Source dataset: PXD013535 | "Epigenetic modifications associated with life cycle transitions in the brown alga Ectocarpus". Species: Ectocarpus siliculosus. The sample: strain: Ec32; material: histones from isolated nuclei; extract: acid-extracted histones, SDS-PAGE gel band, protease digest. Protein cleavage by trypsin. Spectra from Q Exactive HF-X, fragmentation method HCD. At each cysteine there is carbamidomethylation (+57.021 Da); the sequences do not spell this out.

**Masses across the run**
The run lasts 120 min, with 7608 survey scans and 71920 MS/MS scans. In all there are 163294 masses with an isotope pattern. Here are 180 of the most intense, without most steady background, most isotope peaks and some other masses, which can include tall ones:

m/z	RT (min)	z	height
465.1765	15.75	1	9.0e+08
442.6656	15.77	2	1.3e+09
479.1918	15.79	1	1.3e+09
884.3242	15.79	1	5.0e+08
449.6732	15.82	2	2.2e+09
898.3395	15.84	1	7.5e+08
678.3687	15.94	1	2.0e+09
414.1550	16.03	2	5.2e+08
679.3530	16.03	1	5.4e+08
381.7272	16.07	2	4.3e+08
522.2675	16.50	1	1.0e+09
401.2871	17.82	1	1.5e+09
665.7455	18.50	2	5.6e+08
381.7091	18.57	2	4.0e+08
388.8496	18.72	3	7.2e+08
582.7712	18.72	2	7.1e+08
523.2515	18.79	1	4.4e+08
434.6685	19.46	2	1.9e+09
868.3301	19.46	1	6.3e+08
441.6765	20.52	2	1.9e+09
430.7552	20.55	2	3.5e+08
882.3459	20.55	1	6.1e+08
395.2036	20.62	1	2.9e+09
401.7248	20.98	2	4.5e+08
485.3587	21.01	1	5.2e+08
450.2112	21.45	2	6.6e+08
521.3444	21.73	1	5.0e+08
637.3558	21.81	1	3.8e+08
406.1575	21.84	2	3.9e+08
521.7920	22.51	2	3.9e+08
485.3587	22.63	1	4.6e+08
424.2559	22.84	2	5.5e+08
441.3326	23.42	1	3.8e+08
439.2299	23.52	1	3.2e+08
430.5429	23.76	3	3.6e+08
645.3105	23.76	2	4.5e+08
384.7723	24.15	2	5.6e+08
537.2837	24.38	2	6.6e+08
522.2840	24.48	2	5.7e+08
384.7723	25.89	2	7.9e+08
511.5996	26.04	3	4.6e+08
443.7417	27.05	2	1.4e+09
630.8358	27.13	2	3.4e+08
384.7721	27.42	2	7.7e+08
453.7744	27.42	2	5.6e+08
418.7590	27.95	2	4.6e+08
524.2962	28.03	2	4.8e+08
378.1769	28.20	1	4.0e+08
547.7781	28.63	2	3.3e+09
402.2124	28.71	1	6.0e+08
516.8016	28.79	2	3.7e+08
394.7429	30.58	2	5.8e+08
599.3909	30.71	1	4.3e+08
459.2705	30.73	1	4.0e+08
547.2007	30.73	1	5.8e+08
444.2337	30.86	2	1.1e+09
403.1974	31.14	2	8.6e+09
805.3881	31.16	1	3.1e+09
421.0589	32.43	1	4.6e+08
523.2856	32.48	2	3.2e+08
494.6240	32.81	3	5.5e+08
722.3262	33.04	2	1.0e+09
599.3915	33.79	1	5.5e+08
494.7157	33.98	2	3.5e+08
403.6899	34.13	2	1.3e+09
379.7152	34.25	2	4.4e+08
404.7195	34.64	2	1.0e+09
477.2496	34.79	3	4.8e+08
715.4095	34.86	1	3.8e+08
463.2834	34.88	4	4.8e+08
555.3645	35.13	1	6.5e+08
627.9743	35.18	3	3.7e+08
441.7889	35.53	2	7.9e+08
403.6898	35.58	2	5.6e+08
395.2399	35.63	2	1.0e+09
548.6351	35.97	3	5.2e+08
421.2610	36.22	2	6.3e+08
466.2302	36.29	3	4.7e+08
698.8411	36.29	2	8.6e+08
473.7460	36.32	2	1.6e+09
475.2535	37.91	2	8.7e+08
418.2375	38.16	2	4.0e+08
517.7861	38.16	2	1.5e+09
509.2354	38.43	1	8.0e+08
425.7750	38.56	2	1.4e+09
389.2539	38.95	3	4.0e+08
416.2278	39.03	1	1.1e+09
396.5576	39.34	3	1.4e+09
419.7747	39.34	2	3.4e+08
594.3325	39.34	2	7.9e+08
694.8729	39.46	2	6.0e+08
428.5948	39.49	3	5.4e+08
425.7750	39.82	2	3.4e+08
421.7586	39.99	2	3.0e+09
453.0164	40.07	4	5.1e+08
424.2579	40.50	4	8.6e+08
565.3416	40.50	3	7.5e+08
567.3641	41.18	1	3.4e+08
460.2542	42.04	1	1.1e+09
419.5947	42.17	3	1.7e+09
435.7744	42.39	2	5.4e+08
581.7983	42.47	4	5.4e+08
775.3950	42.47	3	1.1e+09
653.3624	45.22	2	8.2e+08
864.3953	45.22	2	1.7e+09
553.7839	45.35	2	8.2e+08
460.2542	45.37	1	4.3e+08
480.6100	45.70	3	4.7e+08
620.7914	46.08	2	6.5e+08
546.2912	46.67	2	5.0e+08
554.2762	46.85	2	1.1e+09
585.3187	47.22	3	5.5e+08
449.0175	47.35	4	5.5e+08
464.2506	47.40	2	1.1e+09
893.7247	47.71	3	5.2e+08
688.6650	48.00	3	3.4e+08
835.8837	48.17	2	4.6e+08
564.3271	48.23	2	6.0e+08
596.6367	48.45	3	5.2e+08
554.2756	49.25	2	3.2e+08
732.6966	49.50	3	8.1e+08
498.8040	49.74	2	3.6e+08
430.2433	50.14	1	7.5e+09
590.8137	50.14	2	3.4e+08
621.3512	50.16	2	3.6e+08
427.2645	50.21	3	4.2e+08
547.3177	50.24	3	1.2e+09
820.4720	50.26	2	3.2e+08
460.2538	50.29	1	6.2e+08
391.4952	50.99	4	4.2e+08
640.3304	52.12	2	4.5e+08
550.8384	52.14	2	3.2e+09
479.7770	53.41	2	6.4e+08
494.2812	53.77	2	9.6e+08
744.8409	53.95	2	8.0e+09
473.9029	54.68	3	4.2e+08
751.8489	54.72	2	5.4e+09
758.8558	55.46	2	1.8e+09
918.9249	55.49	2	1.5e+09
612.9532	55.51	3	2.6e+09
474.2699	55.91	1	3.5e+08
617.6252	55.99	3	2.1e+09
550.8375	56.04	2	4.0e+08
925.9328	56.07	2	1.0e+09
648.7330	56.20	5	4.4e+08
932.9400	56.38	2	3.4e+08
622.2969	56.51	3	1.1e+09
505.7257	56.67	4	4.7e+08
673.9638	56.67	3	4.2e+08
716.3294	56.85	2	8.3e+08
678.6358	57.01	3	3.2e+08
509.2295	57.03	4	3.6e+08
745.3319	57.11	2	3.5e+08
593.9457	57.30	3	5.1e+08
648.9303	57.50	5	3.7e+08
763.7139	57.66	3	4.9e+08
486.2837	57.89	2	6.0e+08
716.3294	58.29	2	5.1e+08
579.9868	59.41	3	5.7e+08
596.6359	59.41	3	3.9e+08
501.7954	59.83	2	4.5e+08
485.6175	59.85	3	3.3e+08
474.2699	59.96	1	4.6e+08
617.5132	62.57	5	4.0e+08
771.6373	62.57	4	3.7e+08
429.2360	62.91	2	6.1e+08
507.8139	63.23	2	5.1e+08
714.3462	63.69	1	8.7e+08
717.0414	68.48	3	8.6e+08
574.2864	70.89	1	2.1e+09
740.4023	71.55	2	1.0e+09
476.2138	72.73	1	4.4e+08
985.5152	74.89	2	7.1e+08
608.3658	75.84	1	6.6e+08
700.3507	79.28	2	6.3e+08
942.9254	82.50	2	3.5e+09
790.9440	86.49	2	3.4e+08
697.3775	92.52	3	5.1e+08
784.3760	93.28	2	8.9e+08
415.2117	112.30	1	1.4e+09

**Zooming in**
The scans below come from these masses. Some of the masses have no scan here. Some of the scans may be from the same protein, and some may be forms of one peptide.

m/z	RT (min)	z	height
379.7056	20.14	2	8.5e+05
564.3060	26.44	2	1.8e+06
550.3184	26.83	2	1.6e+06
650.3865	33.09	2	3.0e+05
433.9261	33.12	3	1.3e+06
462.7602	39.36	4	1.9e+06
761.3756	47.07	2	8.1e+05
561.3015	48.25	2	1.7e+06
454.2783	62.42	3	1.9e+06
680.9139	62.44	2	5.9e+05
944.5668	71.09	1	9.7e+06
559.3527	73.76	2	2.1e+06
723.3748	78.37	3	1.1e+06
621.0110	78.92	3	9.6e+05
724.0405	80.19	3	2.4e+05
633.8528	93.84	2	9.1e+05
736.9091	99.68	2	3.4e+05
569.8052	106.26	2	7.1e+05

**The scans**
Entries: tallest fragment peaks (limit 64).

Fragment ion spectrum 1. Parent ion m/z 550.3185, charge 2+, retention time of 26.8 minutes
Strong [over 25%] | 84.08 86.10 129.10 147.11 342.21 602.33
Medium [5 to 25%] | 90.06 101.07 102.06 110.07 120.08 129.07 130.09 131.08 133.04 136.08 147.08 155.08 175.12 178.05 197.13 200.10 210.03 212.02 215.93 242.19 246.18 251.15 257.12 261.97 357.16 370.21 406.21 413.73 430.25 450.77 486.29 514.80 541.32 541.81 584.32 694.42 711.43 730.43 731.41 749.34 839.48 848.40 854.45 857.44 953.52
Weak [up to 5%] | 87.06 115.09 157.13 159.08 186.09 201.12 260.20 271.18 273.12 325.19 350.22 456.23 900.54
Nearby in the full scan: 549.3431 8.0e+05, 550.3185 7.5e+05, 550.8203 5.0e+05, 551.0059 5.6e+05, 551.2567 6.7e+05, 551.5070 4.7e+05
Call: AGAGLKPVCVK, confident
Peak assignments: 84.08 immonium K-NH3; 86.10 immonium L/I; 101.07 a2; 129.07 b2; 129.10 y1-H2O; 130.09 y1-NH3; 133.04 immonium C(cam); 147.11 y1; 186.09 internal GAG; 197.13 internal PV; 200.10 b3; 242.19 internal LK; 246.18 y2; 257.12 b4; 342.21 a5; 357.16 internal PVC; 370.21 b5; 406.21 y3; 450.77 y8(2+); 456.23 internal PVCV; 486.29 y9(2+); 514.80 y10(2+); 541.32 prec-H2O(2+); 541.81 prec-NH3(2+); 602.33 y5; 694.42 b8; 730.43 y6; 854.45 b9; 900.54 y8; 953.52 b10

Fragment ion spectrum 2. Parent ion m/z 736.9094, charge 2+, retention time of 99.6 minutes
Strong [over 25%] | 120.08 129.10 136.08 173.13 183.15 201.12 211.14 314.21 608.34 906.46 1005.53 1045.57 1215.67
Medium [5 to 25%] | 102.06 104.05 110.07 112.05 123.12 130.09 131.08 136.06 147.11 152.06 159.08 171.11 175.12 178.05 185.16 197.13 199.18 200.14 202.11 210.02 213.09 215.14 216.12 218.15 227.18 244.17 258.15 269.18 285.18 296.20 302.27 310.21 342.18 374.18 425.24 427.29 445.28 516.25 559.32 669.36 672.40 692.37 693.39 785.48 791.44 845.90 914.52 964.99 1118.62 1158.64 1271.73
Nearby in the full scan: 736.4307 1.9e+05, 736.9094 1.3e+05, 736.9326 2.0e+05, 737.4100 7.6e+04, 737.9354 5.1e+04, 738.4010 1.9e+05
Call: SAVPLVDVFEALGR, confident
Peak assignments: 102.06 immonium E; 120.08 immonium F; 131.08 a2; 159.08 b2; 175.12 y1; 258.15 b3; 310.21 internal VPL; 425.24 internal PLVD; 608.34 y11(2+); 692.37 y6; 693.39 y13(2+); 791.44 y7; 906.46 y8; 1005.53 y9; 1118.62 y10; 1215.67 y11
Further peaks fit a co-eluting peptide: TVLIMELINNIAK (2+, m/z 736.43): 147.11 y1; 201.12 b2; 218.15 y2; 314.21 b3; 427.29 b4; 445.28 y4; 559.32 y5; 672.40 y6; 785.48 y7; 914.52 y8; 1045.57 y9; 1271.73 y11

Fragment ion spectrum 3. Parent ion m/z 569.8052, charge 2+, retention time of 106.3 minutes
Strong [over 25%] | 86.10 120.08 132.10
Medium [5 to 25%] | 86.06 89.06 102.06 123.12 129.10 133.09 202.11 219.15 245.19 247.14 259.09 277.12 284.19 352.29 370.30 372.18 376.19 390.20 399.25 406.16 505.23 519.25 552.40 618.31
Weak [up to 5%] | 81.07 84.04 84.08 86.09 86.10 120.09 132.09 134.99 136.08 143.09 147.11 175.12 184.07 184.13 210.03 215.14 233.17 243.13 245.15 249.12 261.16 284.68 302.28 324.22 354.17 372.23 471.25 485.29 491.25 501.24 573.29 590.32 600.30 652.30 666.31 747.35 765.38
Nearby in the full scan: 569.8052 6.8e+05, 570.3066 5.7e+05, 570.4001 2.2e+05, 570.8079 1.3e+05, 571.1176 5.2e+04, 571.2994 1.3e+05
Call: VFEEIFEII, confident
Peak assignments: 84.04 immonium E-H2O; 86.10 immonium L/I; 102.06 immonium E; 120.08 immonium F; 132.10 y1; 215.14 internal EI-CO; 219.15 a2; 233.17 internal IF-CO; 243.13 internal EI; 245.19 y2; 247.14 b2; 249.12 internal FE-CO; 259.09 internal EE; 261.16 internal IF; 277.12 internal FE; 376.19 b3; 390.20 internal EIF; 406.16 internal FEE; 505.23 b4; 519.25 internal FEEI; 590.32 a5; 600.30 b5-H2O; 618.31 b5; 765.38 b6

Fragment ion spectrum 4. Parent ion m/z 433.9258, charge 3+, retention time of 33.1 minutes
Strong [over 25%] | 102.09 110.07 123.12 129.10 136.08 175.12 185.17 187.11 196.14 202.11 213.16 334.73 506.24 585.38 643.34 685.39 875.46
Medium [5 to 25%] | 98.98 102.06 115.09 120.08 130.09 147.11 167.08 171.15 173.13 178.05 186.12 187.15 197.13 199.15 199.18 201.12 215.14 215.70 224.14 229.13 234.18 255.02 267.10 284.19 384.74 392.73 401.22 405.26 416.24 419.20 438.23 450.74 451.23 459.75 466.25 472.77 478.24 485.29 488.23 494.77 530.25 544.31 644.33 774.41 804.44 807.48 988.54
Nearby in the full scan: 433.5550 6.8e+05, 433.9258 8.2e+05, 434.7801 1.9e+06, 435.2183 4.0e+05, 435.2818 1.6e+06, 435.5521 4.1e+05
Call: IVVLTGSERPTK, probable
Peak assignments: 102.06 immonium E; 129.10 y1-H2O; 130.09 y1-NH3; 147.11 y1; 185.17 a2; 213.16 b2; 438.23 y8(2+); 494.77 y9(2+); 544.31 y10(2+); 774.41 y7; 875.46 y8; 988.54 y9

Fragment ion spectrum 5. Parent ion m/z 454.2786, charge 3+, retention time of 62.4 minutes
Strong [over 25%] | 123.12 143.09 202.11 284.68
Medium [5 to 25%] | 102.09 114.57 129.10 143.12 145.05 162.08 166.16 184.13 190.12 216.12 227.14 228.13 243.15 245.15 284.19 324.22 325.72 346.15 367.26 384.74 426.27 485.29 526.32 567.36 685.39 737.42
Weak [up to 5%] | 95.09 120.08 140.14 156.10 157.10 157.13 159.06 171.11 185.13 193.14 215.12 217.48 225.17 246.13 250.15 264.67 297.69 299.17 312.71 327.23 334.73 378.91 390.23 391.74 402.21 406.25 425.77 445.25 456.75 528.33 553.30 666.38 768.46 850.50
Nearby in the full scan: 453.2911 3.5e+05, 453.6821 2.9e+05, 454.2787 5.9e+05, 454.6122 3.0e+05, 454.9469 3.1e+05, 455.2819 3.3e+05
Call: VAGVALLALYKDK, probable
Peak assignments: 129.10 y1-H2O; 143.12 a2; 171.11 b2; 228.13 b3; 390.23 y3; 553.30 y4; 666.38 y5; 737.42 y6; 850.50 y7

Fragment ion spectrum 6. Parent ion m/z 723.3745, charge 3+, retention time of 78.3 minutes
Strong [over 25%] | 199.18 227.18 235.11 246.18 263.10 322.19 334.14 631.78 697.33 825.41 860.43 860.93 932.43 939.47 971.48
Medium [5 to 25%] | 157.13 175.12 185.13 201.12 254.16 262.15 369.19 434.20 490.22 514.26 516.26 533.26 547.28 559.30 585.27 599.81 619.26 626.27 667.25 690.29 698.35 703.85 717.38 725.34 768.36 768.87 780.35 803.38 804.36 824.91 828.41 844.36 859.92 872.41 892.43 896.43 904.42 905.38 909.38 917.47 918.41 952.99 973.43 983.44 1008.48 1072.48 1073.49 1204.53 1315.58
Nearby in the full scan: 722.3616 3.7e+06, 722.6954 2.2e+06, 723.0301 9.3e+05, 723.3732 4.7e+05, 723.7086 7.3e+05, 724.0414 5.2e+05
Call: IISAQNLLDKVEM[Oxidation]PYDFR, confident
Peak assignments: 175.12 y1; 199.18 a2; 227.18 b2; 322.19 y2; 697.33 y5; 717.38 prec-H2O(3+); 828.41 y13(2+); 844.36 y6; 892.43 y14(2+); 939.47 y16-CH4SO(2+); 971.48 y16(2+); 973.43 y7; 1008.48 y8-CH4SO; 1072.48 y8; 1315.58 y10

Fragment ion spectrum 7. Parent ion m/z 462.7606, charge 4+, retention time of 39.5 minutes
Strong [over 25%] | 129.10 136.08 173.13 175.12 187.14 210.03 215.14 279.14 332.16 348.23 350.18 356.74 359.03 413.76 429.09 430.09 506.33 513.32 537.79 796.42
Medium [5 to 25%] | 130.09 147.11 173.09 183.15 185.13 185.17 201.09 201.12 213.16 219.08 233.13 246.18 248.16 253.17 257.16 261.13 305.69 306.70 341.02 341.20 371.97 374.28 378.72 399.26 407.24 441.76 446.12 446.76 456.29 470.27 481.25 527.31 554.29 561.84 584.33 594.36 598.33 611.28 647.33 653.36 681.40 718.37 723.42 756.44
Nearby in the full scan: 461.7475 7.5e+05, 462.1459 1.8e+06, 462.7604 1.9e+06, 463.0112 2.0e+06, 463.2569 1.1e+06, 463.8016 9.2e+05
Call: LRKDPLESIDSGYKVK, confident
Peak assignments: 129.10 y1-H2O; 130.09 y1-NH3; 136.08 immonium Y; 147.11 y1; 246.18 y2; 248.16 b4-H2O(2+); 253.17 b2-NH3; 257.16 b4(2+); 305.69 b5(2+); 341.20 y6(2+); 374.28 y3; 470.27 b8(2+); 513.32 b4; 554.29 y10-H2O(2+); 584.33 b10(2+); 594.36 y5; 681.40 y6; 796.42 y7

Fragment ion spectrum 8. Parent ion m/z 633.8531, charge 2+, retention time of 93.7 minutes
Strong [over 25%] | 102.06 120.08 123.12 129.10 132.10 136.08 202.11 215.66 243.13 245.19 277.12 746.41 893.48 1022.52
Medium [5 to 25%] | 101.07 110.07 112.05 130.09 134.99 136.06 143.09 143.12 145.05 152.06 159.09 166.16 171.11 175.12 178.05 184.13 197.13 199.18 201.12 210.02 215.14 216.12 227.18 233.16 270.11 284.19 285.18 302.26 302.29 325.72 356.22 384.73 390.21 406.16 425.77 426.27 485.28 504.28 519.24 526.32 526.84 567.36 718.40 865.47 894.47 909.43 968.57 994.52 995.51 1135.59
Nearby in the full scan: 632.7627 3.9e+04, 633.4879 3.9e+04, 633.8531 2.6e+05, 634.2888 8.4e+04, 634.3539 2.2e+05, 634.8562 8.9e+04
Against scan 3, the neutral mass is about 128.10 Da heavier. The peaks in common include scan 3's y1 and y2. Moved by the same mass: scan 3's b3 to 504.28 (b4 here), b5 to 746.41 (b6 here), b6 to 893.48 (b7 here).
Call: KVFEEIFEII, confident
Peak assignments: 102.06 immonium E; 120.08 immonium F; 132.10 y1; 227.18 y2-H2O; 245.19 y2; 356.22 y3-H2O; 406.16 internal FEE; 504.28 b4; 519.24 internal FEEI; 746.41 b6; 893.48 b7; 994.52 a8; 1022.52 b8

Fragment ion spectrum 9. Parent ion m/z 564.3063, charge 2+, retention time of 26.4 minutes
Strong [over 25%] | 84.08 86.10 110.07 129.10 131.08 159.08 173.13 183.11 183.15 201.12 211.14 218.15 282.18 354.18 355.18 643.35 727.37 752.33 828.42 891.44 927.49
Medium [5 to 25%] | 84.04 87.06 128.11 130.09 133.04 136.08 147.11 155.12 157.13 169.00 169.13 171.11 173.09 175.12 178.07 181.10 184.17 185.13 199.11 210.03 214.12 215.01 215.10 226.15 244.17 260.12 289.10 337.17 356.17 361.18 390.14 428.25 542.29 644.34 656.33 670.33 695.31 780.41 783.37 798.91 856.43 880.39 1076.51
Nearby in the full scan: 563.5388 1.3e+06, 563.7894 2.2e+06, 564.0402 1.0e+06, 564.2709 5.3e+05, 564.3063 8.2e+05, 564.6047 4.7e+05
Call: VTVTANNPSPK, confident
Peak assignments: 84.08 immonium K-NH3; 87.06 immonium N; 129.10 y1-H2O; 130.09 y1-NH3; 147.11 y1; 173.13 a2; 183.11 b2-H2O; 201.12 b2; 226.15 y2-H2O; 244.17 y2; 282.18 b3-H2O; 355.18 y7-H2O(2+); 428.25 y4; 542.29 y5; 656.33 y6; 727.37 y7; 828.42 y8; 927.49 y9

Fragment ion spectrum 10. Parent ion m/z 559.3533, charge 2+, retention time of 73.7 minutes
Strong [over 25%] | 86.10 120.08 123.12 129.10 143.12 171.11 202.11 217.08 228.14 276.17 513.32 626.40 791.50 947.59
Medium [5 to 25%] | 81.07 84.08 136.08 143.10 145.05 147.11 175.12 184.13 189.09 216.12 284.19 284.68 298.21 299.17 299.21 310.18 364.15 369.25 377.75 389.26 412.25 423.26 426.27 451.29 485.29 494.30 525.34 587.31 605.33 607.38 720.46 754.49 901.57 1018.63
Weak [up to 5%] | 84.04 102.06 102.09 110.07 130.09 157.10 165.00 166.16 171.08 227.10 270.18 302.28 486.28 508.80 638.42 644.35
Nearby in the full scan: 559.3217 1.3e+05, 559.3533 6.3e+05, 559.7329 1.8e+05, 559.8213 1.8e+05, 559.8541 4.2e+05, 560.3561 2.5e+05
Relative to scan 5, this peptide measures about 243.12 Da lighter. Recurring here: that scan's b2 and b3. Shifted by that mass: scan 5's y3 to 147.11 (y1 here), y4 to 310.18 (y2 here), y5 to 423.26 (y3 here), y6 to 494.30 (y4 here), y7 to 607.38 (y5 here).
Call: VAGVALLALYK, confident
Peak assignments: 84.08 immonium K-NH3; 86.10 immonium L/I; 129.10 y1-H2O; 130.09 y1-NH3; 136.08 immonium Y; 143.12 a2; 147.11 y1; 171.11 b2; 228.14 b3; 298.21 internal ALL; 299.17 internal AGVA; 310.18 y2; 369.25 internal ALLA; 423.26 y3; 494.30 y4; 607.38 y5; 720.46 y6; 791.50 y7; 947.59 y9; 1018.63 y10

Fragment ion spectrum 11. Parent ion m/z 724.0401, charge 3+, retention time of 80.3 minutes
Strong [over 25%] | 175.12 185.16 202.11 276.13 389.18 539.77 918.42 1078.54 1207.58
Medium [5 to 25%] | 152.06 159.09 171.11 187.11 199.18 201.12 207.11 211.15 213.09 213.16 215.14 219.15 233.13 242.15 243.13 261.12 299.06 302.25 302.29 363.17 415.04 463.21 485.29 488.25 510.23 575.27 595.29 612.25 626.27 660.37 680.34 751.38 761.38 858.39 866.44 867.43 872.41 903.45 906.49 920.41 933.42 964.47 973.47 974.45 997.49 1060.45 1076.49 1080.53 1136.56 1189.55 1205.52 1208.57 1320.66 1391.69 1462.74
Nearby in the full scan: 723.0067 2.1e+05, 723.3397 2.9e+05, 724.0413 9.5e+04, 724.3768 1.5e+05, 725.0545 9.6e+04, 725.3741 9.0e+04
Call: VSFQFVAAIEPDEDFSLKK, probable
Peak assignments: 187.11 b2; 242.15 internal VAA; 363.17 internal SFQ; 510.23 internal SFQF; 539.77 y9(2+); 595.29 y10-H2O(2+); 964.47 y8-NH3; 1078.54 y9; 1207.58 y10; 1320.66 y11; 1391.69 y12; 1462.74 y13

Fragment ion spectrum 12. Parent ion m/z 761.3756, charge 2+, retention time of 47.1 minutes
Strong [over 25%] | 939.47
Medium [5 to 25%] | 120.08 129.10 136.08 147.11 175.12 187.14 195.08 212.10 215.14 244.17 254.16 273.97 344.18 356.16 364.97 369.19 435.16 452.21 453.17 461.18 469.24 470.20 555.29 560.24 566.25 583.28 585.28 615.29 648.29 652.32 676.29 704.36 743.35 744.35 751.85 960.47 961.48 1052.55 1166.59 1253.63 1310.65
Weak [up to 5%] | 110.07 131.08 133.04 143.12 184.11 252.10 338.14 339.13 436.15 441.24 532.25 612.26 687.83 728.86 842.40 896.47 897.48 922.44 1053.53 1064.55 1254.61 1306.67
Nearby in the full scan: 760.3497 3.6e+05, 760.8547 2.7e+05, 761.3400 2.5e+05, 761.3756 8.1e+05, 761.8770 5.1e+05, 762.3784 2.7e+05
Call: NPGSNIPVQYYNR, confident
Peak assignments: 136.08 immonium Y; 175.12 y1; 184.11 a2; 195.08 b2-NH3; 212.10 b2; 252.10 b3-NH3; 338.14 b4-H2O; 339.13 b4-NH3; 356.16 b4; 453.17 b5-NH3; 469.24 internal PGSNI; 470.20 b5; 555.29 a6; 566.25 b6-NH3; 583.28 b6; 615.29 y4; 704.36 y12(2+); 743.35 y5; 922.44 y7-NH3; 939.47 y7; 1052.55 y8; 1166.59 y9; 1253.63 y10; 1310.65 y11

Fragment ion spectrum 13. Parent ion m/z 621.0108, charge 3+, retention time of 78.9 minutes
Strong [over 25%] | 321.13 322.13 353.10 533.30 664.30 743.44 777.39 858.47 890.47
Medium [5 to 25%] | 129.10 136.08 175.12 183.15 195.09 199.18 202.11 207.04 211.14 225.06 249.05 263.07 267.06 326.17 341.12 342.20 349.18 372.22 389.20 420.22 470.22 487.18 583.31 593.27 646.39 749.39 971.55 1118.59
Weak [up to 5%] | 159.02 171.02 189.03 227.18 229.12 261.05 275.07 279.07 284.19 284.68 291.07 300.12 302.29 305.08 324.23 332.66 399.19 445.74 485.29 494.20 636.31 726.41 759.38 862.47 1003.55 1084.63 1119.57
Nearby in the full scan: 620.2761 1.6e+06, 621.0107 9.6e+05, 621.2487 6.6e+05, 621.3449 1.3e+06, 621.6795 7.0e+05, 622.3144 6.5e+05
Call: GHPSDVALILDPIIASSR, confident
Peak assignments: 175.12 y1; 183.15 internal PI-CO; 195.09 b2; 199.18 internal LI-CO; 211.14 internal PI; 227.18 internal LI; 229.12 internal LD; 300.12 internal PSD; 324.23 internal PII; 326.17 internal LDP; 332.66 b7(2+); 342.20 internal ILD; 349.18 y3; 372.22 y7(2+); 389.20 b8(2+); 399.19 internal PSDV; 420.22 y4; 445.74 b9(2+); 470.22 internal PSDVA; 494.20 b5; 533.30 y5; 583.31 internal PSDVAL; 593.27 b6; 636.31 a7; 646.39 y6; 664.30 b7; 726.41 y7-NH3; 743.44 y7; 749.39 a8; 759.38 b8-H2O; 777.39 b8; 858.47 y8; 862.47 a9; 890.47 b9; 971.55 y9; 1118.59 b11

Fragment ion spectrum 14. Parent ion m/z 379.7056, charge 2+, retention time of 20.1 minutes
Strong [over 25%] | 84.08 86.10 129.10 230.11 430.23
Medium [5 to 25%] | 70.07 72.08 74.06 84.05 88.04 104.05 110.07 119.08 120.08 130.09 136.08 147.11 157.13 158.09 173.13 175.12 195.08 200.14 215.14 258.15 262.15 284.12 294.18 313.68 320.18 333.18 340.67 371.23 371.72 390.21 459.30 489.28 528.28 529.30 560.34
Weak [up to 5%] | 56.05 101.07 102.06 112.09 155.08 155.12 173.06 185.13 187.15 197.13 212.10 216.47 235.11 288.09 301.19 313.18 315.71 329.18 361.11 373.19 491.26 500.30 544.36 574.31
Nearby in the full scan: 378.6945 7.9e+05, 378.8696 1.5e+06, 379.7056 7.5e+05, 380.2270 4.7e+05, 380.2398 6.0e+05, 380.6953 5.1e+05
Call: TQVPGEK, probable
Peak assignments: 70.07 immonium P; 72.08 immonium V; 74.06 a1; 84.05 immonium E-H2O; 84.08 immonium K-NH3; 101.07 immonium Q; 102.06 immonium E; 129.10 y1-H2O; 130.09 y1-NH3; 147.11 y1; 212.10 b2-H2O; 230.11 b2; 258.15 y2-H2O; 284.12 internal PGE; 301.19 a3; 320.18 y6-H2O(2+); 329.18 b3; 333.18 y3; 430.23 y4; 529.30 y5

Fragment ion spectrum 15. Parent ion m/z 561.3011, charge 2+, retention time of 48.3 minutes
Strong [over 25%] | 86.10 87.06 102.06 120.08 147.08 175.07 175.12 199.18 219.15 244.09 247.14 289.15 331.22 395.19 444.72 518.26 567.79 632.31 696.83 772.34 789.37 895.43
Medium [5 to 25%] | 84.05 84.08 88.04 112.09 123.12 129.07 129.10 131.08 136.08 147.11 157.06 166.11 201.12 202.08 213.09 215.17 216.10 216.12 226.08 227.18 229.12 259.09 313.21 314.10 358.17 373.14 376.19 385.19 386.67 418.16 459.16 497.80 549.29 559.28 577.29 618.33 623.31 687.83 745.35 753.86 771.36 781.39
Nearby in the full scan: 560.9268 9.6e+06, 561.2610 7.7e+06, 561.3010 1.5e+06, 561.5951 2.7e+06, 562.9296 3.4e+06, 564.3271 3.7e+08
Call: LLNYNSLER, confident
Peak assignments: 84.05 immonium E-H2O; 86.10 immonium L/I; 87.06 immonium N; 102.06 immonium E; 112.09 immonium R-NH3; 136.08 immonium Y; 175.12 y1; 199.18 a2; 227.18 b2; 618.33 b5; 781.39 y6; 895.43 y7

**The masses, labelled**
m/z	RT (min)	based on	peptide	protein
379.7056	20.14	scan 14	TQVPGEK	Uncharacterized protein (D8LQV9)
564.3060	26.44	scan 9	VTVTANNPSPK	Uncharacterized protein (D8LQV9)
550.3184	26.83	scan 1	AGAGLKPVCVK	Uncharacterized protein (D8LQV9)
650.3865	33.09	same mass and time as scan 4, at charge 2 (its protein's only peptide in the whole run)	IVVLTGSERPTK	Uncharacterized protein (D7G5Q2) (rests on one peptide)
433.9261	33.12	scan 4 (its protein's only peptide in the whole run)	IVVLTGSERPTK	Uncharacterized protein (D7G5Q2) (rests on one peptide)
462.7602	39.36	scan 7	LRKDPLESIDSGYKVK	chlI
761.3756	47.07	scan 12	NPGSNIPVQYYNR	uracil phosphoribosyltransferase (D7FRY1)
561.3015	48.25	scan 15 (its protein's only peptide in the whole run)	LLNYNSLER	DNA-directed RNA polymerases I, II, and III subunit RPABC5 (D7FVK6) (rests on one peptide)
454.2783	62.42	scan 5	VAGVALLALYKDK	Ribosomal protein S23, component of cytosolic 80S ribosome and 40S small subunit (D7FUM9)
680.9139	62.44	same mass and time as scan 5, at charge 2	VAGVALLALYKDK	Ribosomal protein S23, component of cytosolic 80S ribosome and 40S small subunit (D7FUM9)
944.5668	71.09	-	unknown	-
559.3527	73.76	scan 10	VAGVALLALYK	Ribosomal protein S23, component of cytosolic 80S ribosome and 40S small subunit (D7FUM9)
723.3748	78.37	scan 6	IISAQNLLDKVEM[Oxidation]PYDFR	chlI
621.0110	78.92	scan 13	GHPSDVALILDPIIASSR	uracil phosphoribosyltransferase (D7FRY1)
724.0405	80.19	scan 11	VSFQFVAAIEPDEDFSLKK	Uncharacterized protein (D8LQV9)
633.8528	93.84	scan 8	KVFEEIFEII	chlI
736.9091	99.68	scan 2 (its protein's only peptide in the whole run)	SAVPLVDVFEALGR	Putative: silimar to centromere/kinetochore protein zw10 homolog (D8LHV9) (rests on one peptide)
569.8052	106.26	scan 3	VFEEIFEII	chlI

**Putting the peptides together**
- Scans 1, 9, 11 and 14: 4 peptides of Uncharacterized protein (Esi_0061_0001, D8LQV9). These scans cover residues 114-142 and 188-206 of its 241 residues.
- Scans 3, 6, 7 and 8: 4 peptides of Mg-protoporphyrin IX chelatase (chlI, D1J7A0). These scans cover residues 244-261 and 315-340 of its 340 residues.
- Scans 5 and 10: 2 peptides of Ribosomal protein S23, component of cytosolic 80S ribosome and 40S small subunit (Esi_0274_0035, D7FUM9). These scans cover residues 188-200 of its 206 residues.
- Scans 12 and 13: 2 peptides of uracil phosphoribosyltransferase (Esi_0223_0029, D7FRY1). These scans cover residues 110-122 and 126-143 of its 236 residues.